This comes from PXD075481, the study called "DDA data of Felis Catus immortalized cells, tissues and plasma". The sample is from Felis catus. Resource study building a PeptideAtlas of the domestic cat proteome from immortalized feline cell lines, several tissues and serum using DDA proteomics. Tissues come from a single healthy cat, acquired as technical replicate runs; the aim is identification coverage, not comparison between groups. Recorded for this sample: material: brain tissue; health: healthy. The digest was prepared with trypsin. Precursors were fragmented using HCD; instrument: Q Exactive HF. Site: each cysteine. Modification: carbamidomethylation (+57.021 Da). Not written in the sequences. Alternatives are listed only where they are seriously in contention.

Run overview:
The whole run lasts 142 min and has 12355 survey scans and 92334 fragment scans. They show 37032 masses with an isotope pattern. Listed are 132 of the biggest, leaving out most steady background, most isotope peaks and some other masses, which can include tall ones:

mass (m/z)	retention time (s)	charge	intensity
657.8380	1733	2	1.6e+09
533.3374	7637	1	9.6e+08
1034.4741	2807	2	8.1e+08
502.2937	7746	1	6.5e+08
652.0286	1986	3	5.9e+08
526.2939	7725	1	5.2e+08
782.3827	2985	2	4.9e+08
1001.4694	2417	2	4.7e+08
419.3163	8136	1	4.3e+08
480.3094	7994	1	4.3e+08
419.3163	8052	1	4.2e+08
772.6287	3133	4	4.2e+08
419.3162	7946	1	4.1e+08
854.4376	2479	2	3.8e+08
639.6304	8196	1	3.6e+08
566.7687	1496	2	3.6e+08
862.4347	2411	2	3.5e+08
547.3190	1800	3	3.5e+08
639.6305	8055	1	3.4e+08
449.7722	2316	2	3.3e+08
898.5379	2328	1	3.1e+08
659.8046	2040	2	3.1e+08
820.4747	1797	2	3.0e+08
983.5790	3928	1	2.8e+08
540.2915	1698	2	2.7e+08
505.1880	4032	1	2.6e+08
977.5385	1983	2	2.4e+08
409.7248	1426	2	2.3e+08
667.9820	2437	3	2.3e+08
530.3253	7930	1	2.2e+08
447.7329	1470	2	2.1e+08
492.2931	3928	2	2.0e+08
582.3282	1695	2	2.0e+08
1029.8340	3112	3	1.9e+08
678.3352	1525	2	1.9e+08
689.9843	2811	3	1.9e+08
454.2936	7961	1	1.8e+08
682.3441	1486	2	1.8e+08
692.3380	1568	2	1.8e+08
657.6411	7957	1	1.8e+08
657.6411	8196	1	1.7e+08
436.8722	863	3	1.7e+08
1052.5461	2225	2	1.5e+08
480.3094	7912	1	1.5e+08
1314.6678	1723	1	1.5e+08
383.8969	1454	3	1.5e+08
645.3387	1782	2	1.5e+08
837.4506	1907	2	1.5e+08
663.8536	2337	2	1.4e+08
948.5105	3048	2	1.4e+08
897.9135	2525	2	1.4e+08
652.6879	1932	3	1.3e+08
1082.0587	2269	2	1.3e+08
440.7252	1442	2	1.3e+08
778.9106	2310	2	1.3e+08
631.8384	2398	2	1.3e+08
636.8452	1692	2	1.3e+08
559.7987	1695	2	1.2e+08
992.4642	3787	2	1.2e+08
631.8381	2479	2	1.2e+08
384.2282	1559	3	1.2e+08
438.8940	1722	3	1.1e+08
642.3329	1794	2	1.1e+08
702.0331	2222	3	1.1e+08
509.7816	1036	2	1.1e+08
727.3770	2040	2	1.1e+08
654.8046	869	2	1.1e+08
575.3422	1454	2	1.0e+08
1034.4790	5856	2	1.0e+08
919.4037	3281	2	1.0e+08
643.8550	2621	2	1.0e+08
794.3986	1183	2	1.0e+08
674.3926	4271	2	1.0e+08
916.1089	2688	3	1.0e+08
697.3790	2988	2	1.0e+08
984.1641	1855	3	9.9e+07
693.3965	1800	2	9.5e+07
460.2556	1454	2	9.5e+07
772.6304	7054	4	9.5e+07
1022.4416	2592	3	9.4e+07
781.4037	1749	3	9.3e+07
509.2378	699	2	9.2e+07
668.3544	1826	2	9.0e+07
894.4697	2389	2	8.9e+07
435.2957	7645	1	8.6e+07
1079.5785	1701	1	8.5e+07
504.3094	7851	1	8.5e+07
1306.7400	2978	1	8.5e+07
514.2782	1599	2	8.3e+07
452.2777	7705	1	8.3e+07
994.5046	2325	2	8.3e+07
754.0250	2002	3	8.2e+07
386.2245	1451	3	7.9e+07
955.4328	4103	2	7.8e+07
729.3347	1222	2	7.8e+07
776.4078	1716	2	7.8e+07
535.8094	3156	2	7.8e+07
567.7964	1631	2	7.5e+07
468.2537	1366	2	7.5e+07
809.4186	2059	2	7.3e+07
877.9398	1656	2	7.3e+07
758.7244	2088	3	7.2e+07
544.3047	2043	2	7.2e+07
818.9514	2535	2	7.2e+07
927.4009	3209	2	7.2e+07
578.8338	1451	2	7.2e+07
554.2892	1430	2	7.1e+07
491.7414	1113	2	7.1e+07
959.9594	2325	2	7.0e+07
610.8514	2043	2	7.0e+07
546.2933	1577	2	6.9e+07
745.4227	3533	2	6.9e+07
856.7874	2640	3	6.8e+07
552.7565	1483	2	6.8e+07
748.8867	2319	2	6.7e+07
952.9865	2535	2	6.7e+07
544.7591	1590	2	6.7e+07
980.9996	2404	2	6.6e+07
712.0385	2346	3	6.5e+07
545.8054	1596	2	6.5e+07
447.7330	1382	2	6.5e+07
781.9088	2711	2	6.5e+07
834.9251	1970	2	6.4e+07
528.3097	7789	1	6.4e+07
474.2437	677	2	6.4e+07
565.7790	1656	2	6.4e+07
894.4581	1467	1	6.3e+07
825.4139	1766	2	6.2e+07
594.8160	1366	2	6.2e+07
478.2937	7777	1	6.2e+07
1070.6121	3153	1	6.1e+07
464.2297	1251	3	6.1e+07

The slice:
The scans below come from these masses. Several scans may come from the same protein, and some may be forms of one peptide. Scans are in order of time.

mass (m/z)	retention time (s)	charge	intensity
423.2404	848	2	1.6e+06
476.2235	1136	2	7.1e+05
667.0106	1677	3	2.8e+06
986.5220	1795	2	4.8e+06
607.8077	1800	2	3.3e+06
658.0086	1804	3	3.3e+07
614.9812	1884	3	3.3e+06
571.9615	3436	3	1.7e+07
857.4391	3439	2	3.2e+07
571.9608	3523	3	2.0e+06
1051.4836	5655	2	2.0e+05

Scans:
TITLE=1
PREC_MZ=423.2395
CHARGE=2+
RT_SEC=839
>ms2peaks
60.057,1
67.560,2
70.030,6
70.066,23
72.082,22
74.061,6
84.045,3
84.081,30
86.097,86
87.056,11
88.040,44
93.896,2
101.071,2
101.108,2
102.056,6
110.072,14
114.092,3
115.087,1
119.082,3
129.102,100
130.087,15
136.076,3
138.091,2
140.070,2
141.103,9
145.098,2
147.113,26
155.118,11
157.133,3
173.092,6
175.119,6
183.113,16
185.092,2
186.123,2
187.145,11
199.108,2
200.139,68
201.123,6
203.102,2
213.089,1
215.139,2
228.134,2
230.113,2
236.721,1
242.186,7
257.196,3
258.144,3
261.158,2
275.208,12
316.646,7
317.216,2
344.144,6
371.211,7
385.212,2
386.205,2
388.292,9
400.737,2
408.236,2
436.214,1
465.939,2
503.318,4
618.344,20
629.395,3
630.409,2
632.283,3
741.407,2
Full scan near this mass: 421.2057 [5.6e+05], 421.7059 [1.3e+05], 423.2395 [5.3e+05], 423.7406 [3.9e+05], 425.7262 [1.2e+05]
Candidate peptides:
1. INDDLKK - highly likely, 95%
Protein: NADH dehydrogenase [ubiquinone] iron-sulfur protein 4, mitochondrial (NDUFS4, A0ABI7XQT1)
Interpreted peaks:
ion	m/z
y1-H2O	129.102
imm L/I	86.097
a2	200.139
imm D	88.040
imm K-NH3	84.081
y1	147.113
y5	618.344
y1-NH3	130.087
y2	275.208
imm N	87.056
y3	388.292
DDL internal	344.144
y4	503.318
y2-H2O	257.196
b2	228.134
imm K	101.108

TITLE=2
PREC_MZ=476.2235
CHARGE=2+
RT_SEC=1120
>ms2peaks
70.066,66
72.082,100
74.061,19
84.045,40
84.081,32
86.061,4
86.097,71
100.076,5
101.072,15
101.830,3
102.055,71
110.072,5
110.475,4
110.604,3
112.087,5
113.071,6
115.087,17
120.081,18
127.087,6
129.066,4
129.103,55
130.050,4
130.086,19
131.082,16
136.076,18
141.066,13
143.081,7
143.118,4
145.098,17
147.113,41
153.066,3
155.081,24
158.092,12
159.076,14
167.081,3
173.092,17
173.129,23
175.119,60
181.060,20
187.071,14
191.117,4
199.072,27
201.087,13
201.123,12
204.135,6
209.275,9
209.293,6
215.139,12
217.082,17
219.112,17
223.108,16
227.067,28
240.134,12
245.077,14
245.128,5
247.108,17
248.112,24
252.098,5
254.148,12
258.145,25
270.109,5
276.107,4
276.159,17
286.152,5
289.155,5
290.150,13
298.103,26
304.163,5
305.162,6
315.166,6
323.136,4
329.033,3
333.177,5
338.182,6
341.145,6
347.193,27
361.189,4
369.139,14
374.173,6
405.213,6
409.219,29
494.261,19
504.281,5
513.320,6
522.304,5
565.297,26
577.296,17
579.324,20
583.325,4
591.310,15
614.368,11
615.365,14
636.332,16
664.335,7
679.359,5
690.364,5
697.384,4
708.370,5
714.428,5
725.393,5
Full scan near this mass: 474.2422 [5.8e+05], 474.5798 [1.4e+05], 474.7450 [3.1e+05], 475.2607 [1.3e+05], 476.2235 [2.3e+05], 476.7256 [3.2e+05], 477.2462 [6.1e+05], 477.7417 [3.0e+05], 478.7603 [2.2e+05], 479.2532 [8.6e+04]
Candidate peptides:
1. EDAAAFAEK - almost certain, 99%
Protein: NADH dehydrogenase [ubiquinone] iron-sulfur protein 4, mitochondrial (NDUFS4, A0ABI7XQT1)
Interpreted peaks:
ion	m/z
a1	102.055
y1-H2O	129.103
y1	147.113
imm E-H2O	84.045
imm K-NH3	84.081
b2-H2O	227.067
y3	347.193
b3-H2O	298.103
y5	565.297
y2-H2O	258.145
y1-NH3	130.086
y4	494.261
imm F	120.081
a2	217.082
y6	636.332
b4-H2O	369.139
b2	245.077
AAF internal	290.150
AAAF internal	361.189
Looks chimeric with: EDEGIAYR, 2+, precursor 476.73. Ions: y1 175.119, y2 338.182, y3 409.219, y4 522.304, y5 579.324, y6 708.370

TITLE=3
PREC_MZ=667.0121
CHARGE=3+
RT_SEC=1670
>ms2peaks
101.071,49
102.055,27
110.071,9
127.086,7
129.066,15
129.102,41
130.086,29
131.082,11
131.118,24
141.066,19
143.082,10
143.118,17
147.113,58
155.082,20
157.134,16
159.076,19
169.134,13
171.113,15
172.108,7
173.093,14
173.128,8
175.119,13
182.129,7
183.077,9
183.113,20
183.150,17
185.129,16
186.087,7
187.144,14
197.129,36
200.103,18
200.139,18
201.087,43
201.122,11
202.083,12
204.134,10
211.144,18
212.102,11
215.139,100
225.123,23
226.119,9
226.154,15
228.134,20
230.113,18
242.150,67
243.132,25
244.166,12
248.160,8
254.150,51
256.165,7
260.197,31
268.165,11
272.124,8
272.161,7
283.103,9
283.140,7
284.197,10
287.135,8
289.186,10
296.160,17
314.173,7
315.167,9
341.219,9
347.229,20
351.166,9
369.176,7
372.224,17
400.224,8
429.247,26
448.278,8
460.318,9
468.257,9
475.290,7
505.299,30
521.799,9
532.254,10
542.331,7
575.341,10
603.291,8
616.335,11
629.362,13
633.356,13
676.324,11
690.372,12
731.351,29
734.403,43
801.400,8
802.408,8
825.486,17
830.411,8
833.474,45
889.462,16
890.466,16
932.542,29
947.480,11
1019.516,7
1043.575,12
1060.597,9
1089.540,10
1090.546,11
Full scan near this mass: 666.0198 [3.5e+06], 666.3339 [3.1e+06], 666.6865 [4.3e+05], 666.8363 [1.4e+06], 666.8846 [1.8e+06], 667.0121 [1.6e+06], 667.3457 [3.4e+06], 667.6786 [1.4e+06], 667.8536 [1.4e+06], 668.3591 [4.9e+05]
Candidate peptides:
1. RM(+15.99)LDAQVQTDPVSIGPAGK - almost certain, 99%
Protein: Brain enriched myelin associated protein 1 (BCAS1, A0ABI7WJM5)
Interpreted peaks:
ion	m/z
y1	147.113
imm Q	101.071
y1-H2O	129.102
b6	731.351
y1-NH3	130.086
y5	429.247
y9	825.486
y4	372.224
y7	629.362
b4	532.254
y2	204.134
b4-CH4SO	468.257
b5	603.291
b7	830.411
y6	542.331
Looks chimeric with: GTIQVVTQGTSLK, 2+, precursor 666.39. Ions: b2 159.076, y2 260.197, b3 272.161, y3 347.229, y4 448.278, y5 505.299, y6 633.356, y7 734.403, y8 833.474, y9 932.542, y10 1060.597

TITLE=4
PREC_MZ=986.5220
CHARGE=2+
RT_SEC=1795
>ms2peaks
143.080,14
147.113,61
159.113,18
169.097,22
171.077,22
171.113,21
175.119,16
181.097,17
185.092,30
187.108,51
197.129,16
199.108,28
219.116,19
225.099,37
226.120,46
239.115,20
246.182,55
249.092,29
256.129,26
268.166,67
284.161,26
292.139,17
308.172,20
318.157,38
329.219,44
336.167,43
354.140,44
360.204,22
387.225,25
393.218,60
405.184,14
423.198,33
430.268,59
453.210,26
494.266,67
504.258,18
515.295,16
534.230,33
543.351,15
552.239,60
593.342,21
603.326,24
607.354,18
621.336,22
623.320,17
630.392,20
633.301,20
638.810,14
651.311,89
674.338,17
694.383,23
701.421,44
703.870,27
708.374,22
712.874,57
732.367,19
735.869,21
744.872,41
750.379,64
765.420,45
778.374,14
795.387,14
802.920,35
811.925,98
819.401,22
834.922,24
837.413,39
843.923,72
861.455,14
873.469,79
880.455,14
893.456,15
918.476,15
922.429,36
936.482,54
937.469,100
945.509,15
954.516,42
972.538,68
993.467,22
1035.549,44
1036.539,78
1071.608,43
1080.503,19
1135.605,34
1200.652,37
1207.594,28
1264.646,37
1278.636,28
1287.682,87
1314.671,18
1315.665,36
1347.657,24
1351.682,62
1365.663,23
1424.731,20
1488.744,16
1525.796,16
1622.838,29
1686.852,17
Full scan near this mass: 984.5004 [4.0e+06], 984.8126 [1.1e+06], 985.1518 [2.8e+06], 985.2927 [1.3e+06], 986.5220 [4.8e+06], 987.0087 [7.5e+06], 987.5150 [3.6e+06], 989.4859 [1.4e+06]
Candidate peptides:
1. VSVPTHSEVVGDASLTM(+15.99)VK - almost certain, 99%
Protein: Versican core protein (VCAN, A0ABI7Z9G7)
Interpreted peaks:
ion	m/z
y9	937.469
y16-CH4SO++	811.925
PTHSEV internal	651.311
y13-CH4SO	1287.682
y9-CH4SO	873.469
y10	1036.539
y16++	843.923
y10-CH4SO	972.538
y4	494.266
b3-H2O	268.166
y13	1351.682
y1	147.113
y3	393.218
PTHSE internal	552.239
y4-CH4SO	430.268
y14-CH4SO++	712.874
y2	246.182
b9	936.482
b2	187.108
y7	765.420
HSE internal	354.140
b10	1035.549
y3-CH4SO	329.219
y7-CH4SO	701.421
y11-CH4SO	1071.608
PTH internal	336.167
parent-CH4SO++	954.516
y14++	744.872
b8	837.413
PTH-H2O internal	318.157
HS internal	225.099
y12-CH4SO	1200.652
y12	1264.646
y11	1135.605
PTHS internal	423.198
y16-CH4SO	1622.838
TM(+15.99) internal	249.092
b13	1278.636
b12	1207.594
PT internal	199.108
HSEV internal	453.210
SVP internal	284.161
y16-H2O++	834.922
b6-H2O	603.326
b14-H2O	1347.657
b14	1365.663
y6	694.383
b8-H2O	819.401
b2-H2O	169.097
b7	708.374
b6	621.336
y14-H2O++	735.869
a6	593.342
PT-CO internal	171.113
TH internal	239.115
y5	607.354
a2	159.113
b14-H2O++	674.338
y16	1686.852
PT-H2O internal	181.097
y14	1488.744
y15-CH4SO	1525.796
VP internal	197.129
b9-H2O	918.476
y5-CH4SO	543.351
y17++	893.456
y17-CH4SO++	861.455
y8	880.455

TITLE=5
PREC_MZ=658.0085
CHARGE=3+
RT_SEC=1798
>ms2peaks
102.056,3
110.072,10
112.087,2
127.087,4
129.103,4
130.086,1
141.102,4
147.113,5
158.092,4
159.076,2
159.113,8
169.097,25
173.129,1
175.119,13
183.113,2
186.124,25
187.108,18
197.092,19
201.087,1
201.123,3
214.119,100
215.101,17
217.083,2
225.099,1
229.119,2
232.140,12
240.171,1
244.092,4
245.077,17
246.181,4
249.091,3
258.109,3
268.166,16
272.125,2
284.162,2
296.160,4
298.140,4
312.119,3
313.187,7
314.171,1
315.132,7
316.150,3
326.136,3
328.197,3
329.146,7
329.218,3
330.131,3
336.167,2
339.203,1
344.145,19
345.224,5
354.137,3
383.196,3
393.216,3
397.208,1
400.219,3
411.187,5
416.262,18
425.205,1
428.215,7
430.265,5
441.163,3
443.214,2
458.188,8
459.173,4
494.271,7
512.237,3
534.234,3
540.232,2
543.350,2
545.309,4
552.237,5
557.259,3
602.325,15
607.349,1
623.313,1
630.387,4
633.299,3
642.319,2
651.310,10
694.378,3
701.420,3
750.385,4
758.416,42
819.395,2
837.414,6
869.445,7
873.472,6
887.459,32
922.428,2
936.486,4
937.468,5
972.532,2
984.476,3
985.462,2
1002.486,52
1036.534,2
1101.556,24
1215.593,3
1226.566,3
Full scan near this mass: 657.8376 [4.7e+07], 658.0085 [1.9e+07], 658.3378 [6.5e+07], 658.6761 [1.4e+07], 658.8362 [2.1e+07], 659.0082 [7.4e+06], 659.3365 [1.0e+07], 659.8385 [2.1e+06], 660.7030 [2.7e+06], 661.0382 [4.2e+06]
Same neutral mass as scan 4, at another charge and at about the same time. Shared peaks include that scan's y1, y2, y3, y4, y5, y6, y9 and y10.
Candidate peptides:
1. VSVPTHSEVVGDASLTM(+15.99)VK - almost certain, 99%
Protein: Versican core protein (VCAN, A0ABI7Z9G7)
Interpreted peaks:
ion	m/z
b2-H2O	169.097
b2	187.108
b3-H2O	268.166
imm H	110.072
a2	159.113
y4	494.271
b8	837.414
y9-CH4SO	873.472
y4-CH4SO	430.265
y9	937.468
y1	147.113
y6-CH4SO	630.387
y1-H2O	129.103
b9	936.486
y2	246.181
y3	393.216
y3-CH4SO	329.218
y6	694.378
imm E	102.056
y7-CH4SO	701.420
b8-H2O	819.395
y5-CH4SO	543.350
y10	1036.534
y10-CH4SO	972.532
y1-NH3	130.086
y5	607.349
Looks chimeric with: VNVDEVGGEALGR, 2+, precursor 657.84. Ions: y1 175.119, b2 214.119, y2 232.140, b3 313.187, y3 345.224, y4 416.262, b4 428.215, y5 545.309, b5 557.259, y6 602.325, y8 758.416, y9 887.459, y10 1002.486, y11 1101.556, y12 1215.593

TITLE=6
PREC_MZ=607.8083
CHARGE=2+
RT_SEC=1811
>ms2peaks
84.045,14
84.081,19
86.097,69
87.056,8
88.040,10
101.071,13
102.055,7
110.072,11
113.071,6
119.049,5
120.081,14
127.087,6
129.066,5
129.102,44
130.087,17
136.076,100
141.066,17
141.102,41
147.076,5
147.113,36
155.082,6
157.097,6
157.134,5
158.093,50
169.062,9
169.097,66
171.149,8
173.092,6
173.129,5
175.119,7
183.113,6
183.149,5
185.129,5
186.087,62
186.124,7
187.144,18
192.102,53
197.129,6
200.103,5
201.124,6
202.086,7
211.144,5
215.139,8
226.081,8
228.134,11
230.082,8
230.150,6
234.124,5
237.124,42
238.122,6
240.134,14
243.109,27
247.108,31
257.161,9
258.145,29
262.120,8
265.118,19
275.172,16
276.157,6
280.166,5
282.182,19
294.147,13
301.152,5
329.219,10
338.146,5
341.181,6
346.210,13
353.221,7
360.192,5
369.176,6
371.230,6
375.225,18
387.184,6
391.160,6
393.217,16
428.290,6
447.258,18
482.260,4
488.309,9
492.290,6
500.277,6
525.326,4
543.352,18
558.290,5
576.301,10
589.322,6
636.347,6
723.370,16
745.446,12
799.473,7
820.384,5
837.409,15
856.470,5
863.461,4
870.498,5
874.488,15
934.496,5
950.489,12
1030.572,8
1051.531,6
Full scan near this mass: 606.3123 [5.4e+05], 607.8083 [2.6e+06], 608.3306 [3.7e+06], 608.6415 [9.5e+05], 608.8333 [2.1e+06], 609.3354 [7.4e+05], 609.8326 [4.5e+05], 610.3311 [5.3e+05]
Candidate peptides:
1. YTLNFETAQK - almost certain, 99%
Protein: Versican core protein (VCAN, A0ABI7Z9G7)
Interpreted peaks:
ion	m/z
imm Y	136.076
imm L/I	86.097
y1-H2O	129.102
a2	237.124
y1	147.113
b2-H2O	247.108
y2-NH3	258.145
imm K-NH3	84.081
b2	265.118
y4	447.258
y1-NH3	130.087
y2	275.172
y6	723.370
y7	837.409
imm F	120.081
imm E-H2O	84.045
imm Q	101.071
y3	346.210
y8	950.489
y5	576.301
y2-H2O	257.161
imm N	87.056
imm E	102.055
y9	1051.531
NFE internal	391.160
y5-H2O	558.290
TAQ internal	301.152
y7-NH3	820.384
b3-H2O	360.192
Looks chimeric with: NAGVEGSLIVEK, 2+, precursor 608.33. Ions: b2 186.087, b3 243.109, y2 276.157, y3 375.225, y4 488.309, y7 745.446, y8 874.488

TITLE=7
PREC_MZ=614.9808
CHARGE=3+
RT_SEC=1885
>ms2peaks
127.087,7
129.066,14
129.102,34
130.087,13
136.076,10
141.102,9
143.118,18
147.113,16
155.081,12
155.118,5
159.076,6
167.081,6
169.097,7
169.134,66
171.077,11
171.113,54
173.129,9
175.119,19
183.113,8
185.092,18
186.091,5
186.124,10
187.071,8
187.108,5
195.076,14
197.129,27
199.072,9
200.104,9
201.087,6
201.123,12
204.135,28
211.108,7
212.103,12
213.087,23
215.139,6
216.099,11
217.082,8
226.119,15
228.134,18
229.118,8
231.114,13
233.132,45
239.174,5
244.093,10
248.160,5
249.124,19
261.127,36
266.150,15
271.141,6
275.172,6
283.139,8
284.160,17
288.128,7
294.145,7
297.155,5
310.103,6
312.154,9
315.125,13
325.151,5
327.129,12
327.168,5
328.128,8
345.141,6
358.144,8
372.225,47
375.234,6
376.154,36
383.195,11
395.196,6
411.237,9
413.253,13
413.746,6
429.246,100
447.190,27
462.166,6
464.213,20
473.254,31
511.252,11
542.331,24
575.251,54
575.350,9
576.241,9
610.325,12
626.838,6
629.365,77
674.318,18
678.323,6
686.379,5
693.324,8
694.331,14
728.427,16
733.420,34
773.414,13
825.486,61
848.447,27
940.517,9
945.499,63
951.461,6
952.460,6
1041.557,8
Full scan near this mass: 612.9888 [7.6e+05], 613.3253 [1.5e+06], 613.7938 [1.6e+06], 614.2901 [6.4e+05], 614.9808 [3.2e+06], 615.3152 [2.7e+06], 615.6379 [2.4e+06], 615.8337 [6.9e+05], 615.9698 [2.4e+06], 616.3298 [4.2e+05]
Compared with scan 3, this peptide measures about 156.09 Da lighter. Shared peaks include scan 3's y1, y2, y4, y5, y6, y7 and y9. Moved by the same mass: scan 3's b4 to 376.154 (b3 here), b5 to 447.190 (b4 here), b6 to 575.251 (b5 here), b7 to 674.318 (b6 here).
Candidate peptides:
1. M(+15.99)LDAQVQTDPVSIGPAGK - almost certain, 99%
Protein: Brain enriched myelin associated protein 1 (BCAS1, A0ABI7WJM5)
Interpreted peaks:
ion	m/z
y5	429.246
y7	629.365
y9	825.486
IG internal	171.113
b5	575.251
y4	372.225
a2	233.132
b2	261.127
b3	376.154
y1-H2O	129.102
y2	204.135
b4	447.190
b2-CH4SO	197.129
y17++	848.447
y6	542.331
DP internal	213.087
QV internal	228.134
DP-CO internal	185.092
IG-CO internal	143.118
b6	674.318
PVS internal	284.160
y8	728.427
y1	147.113
GPA internal	226.119
PVS-H2O internal	266.150
AG internal	129.066
y1-NH3	130.087
GP internal	155.081
SI internal	201.123
QTD-H2O internal	327.129
b6-CH4SO	610.325
b5-CH4SO	511.252
b4-CH4SO	383.195
y2-H2O	186.124
PA-CO internal	141.102
TD-H2O internal	199.072
b3-CH4SO	312.154
y10	940.517
AQ internal	200.104
SI-CO internal	173.129
y11	1041.557
TD internal	217.082
GPAG internal	283.139
SI-H2O internal	183.113
DA internal	187.071
b3-H2O	358.144
LD internal	229.118
PA internal	169.097
GP-CO internal	127.087
QTD internal	345.141
y3	275.172
DA-CO internal	159.076
y2-NH3	187.108

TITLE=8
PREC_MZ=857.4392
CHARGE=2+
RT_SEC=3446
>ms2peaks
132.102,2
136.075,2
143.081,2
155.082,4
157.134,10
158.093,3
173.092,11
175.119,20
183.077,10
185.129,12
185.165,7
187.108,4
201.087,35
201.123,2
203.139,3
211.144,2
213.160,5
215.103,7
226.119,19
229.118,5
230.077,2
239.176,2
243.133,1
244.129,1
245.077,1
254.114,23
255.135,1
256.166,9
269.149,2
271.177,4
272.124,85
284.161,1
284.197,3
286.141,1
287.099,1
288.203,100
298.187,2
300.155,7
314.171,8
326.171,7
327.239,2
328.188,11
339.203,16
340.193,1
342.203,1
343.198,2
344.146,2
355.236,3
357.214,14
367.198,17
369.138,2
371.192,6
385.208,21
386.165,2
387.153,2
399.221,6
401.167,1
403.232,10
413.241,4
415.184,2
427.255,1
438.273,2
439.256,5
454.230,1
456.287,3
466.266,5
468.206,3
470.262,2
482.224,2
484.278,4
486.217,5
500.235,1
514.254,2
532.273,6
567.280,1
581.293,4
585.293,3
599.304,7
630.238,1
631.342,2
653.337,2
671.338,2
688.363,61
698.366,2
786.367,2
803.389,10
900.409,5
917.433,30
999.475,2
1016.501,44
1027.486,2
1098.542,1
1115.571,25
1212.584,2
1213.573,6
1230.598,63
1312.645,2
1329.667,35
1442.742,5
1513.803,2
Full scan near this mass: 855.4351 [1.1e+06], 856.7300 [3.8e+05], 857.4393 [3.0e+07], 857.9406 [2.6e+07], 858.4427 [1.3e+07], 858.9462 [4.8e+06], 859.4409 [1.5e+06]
Candidate peptides:
1. EAALVDVVNDGVEDLR - almost certain, 99%
Protein: glutathione transferase (GSTP1, A0ABI7Z468)
Interpreted peaks:
ion	m/z
y2	288.203
b3	272.124
y11	1230.598
y6	688.363
y9	1016.501
b2	201.087
y12	1329.667
y8	917.433
y10	1115.571
b3-H2O	254.114
b4	385.208
y1	175.119
b4-H2O	367.198
a4	357.214
AL internal	185.129
a2	173.092
LVD internal	328.188
b2-H2O	183.077
y3	403.232
y7	803.389
AL-CO internal	157.134
AAL internal	256.166
VDV internal	314.171
LV-CO internal	185.165
VD internal	215.103
b6	599.304
y4	532.273
y11-NH3	1213.573
ALVD internal	399.221
y8-NH3	900.409
y13	1442.742
LV internal	213.160
b5-H2O	466.266
VE internal	229.118
b5	484.278
VD-CO internal	187.108
VDVV internal	413.241
y2-NH3	271.177
b6-H2O	581.293
y1-NH3	158.093
AALV internal	355.236
ALV internal	284.197
y9-NH3	999.475
y11-H2O	1212.584
VED internal	344.146
VNDG internal	386.165
b7	698.366
y12-NH3	1312.645
ND internal	230.077
y7-NH3	786.367
AA internal	143.081
y5	631.342
y6-NH3	671.338
VE-CO internal	201.123
a3	244.129
LVDV internal	427.255
GVE internal	286.141
DGVE internal	401.167
ED internal	245.077
NDG internal	287.099
y10-NH3	1098.542

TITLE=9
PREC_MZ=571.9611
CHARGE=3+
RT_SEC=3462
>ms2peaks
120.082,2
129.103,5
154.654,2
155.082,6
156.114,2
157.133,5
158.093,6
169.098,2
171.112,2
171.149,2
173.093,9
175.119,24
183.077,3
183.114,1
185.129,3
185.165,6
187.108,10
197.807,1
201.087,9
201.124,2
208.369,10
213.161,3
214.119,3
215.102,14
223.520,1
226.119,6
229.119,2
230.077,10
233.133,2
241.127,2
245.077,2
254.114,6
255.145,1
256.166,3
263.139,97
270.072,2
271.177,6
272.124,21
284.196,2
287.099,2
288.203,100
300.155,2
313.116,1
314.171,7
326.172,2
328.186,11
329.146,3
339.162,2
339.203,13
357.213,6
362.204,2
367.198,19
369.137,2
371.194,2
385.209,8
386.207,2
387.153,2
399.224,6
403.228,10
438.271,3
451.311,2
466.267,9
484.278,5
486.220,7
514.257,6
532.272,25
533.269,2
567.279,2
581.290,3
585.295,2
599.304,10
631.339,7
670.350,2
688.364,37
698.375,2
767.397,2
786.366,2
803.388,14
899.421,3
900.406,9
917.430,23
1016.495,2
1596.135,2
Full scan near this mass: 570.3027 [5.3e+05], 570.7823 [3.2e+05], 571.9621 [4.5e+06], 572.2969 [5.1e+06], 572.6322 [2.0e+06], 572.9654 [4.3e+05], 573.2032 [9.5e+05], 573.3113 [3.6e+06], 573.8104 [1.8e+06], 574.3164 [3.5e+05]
Same neutral mass as scan 8, in a different charge state and at about the same time. The peaks in common include that scan's y2, y3, y4, y5, y6, y7, y8 and y9.
Candidate peptides:
1. EAALVDVVNDGVEDLR - almost certain, 99%
Protein: glutathione transferase (GSTP1, A0ABI7Z468)
Interpreted peaks:
ion	m/z
y2	288.203
y6	688.364
y4	532.272
y1	175.119
y8	917.430
b3	272.124
b4-H2O	367.198
y7	803.388
VD internal	215.102
LVD internal	328.186
VD-CO internal	187.108
b6	599.304
y3	403.228
ND internal	230.077
y8-NH3	900.406
a2	173.093
b5-H2O	466.267
b2	201.087
b4	385.209
VDV internal	314.171
y5	631.339
y2-NH3	271.177
y1-NH3	158.093
a4	357.213
b3-H2O	254.114
LV-CO internal	185.165
y4-H2O	514.257
ALVD internal	399.224
b5	484.278
AL-CO internal	157.133
AL internal	185.129
VN internal	214.119
b6-H2O	581.290
b2-H2O	183.077
y8-H2O	899.421
LV internal	213.161
VND internal	329.146
AAL internal	256.166
NDG internal	287.099
VE-CO internal	201.124
y3-NH3	386.207
y9	1016.495
b7	698.375
VE internal	229.119
y6-H2O	670.350
y7-NH3	786.366
ALV internal	284.196
ED internal	245.077

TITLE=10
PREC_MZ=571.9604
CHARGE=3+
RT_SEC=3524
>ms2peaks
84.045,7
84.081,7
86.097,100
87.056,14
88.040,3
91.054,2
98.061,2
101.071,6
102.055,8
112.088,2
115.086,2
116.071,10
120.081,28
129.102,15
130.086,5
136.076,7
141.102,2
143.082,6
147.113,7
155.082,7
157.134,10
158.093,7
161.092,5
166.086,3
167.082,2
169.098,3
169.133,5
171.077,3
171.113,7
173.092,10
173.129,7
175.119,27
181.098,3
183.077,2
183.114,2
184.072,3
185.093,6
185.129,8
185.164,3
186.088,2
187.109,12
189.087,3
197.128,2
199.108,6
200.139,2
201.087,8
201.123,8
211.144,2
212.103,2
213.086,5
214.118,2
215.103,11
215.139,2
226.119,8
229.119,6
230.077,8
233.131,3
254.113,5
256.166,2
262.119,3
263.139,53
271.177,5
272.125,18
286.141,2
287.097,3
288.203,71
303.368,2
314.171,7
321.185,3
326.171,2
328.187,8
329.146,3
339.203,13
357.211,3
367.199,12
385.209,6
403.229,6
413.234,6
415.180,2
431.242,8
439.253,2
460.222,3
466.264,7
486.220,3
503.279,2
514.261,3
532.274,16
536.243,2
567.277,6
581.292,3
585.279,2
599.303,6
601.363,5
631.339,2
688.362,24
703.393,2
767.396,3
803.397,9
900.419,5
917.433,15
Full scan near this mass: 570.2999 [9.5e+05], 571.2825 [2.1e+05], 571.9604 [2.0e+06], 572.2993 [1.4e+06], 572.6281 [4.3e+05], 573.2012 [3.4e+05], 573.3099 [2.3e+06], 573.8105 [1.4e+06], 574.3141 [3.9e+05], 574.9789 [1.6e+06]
The same precursor as scan 9. The peaks in common include that scan's y1, y2, y3, y4, y5, y6, y7 and y8.
Candidate peptides:
1. EAALVDVVNDGVEDLR - almost certain, 99%
Protein: glutathione transferase (GSTP1, A0ABI7Z468)
Interpreted peaks:
ion	m/z
imm L/I	86.097
y2	288.203
y1	175.119
y6	688.362
b3	272.125
y4	532.274
y8	917.433
imm N	87.056
VD-CO internal	187.109
b4-H2O	367.199
VD internal	215.103
a2	173.092
AL-CO internal	157.134
y7	803.397
ND internal	230.077
a1	102.055
b2	201.087
AL internal	185.129
VE-CO internal	201.123
LVD internal	328.187
y1-NH3	158.093
VDV internal	314.171
imm E-H2O	84.045
b5-H2O	466.264
y3	403.229
AA internal	143.082
VE internal	229.119
b6	599.303
b4	385.209
b3-H2O	254.113
y2-NH3	271.177
a4	357.211
imm D	88.040
y4-H2O	514.261
NDG internal	287.097
VND internal	329.146
b6-H2O	581.292
AA-CO internal	115.086
y5	631.339
AAL internal	256.166
imm R-NH3	112.088
VN internal	214.118
b2-H2O	183.077
GVE internal	286.141

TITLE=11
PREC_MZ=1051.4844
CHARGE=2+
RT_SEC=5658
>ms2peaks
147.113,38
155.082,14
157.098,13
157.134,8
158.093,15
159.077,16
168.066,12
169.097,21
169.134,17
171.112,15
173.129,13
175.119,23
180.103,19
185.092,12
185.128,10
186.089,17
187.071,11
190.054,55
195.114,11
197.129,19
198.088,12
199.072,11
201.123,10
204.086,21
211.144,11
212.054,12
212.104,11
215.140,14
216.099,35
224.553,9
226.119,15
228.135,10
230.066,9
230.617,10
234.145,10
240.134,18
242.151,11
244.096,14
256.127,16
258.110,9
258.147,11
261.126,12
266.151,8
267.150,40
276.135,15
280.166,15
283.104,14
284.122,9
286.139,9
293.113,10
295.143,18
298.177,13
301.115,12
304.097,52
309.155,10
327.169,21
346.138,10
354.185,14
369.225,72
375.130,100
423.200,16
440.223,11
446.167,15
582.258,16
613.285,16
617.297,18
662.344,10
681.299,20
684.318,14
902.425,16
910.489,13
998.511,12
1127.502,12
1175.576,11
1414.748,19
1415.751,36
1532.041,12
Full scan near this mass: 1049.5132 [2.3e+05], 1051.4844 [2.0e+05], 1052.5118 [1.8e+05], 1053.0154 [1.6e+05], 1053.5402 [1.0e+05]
Candidate peptides:
1. (+42.01)-M(+15.99)NAAADADFNILLATDSYK - more likely than not, 75%
Protein: Nicotinamide phosphoribosyltransferase (NAMPT, A0ABI7XB31), if the peptide is right
Interpreted peaks:
ion	m/z
b3	375.130
b1	190.054
b2	304.097
y1	147.113
y5	613.285
b4	446.167
y6	684.318
y8	910.489
AAD internal	258.110

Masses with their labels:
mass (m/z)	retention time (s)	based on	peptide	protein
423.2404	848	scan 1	INDDLKK	NDUFS4
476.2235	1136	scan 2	EDAAAFAEK	NDUFS4
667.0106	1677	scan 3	RM(+15.99)LDAQVQTDPVSIGPAGK	BCAS1
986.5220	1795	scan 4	VSVPTHSEVVGDASLTM(+15.99)VK	VCAN
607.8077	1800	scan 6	YTLNFETAQK	VCAN
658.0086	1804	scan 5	VSVPTHSEVVGDASLTM(+15.99)VK	VCAN
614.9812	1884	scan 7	M(+15.99)LDAQVQTDPVSIGPAGK	BCAS1
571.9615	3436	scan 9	EAALVDVVNDGVEDLR	GSTP1
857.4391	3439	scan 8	EAALVDVVNDGVEDLR	GSTP1
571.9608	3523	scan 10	EAALVDVVNDGVEDLR	GSTP1
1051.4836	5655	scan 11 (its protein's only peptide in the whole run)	(+42.01)-M(+15.99)NAAADADFNILLATDSYK (uncertain)	NAMPT, if the peptide is right (rests on one peptide)

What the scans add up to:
- Scans 1 and 2: 2 peptides of NADH dehydrogenase [ubiquinone] iron-sulfur protein 4, mitochondrial (NDUFS4, A0ABI7XQT1). These scans cover residues 132-140 and 187-193 of its 220 residues.
- Scans 3 and 7: 2 peptides of Brain enriched myelin associated protein 1 (BCAS1, A0ABI7WJM5). These scans cover residues 519-537 of its 539 residues.
- Scans 4, 5 and 6: 2 peptides of Versican core protein (VCAN, A0ABI7Z9G7). These scans cover residues 102-120 and 162-171 of its 3425 residues.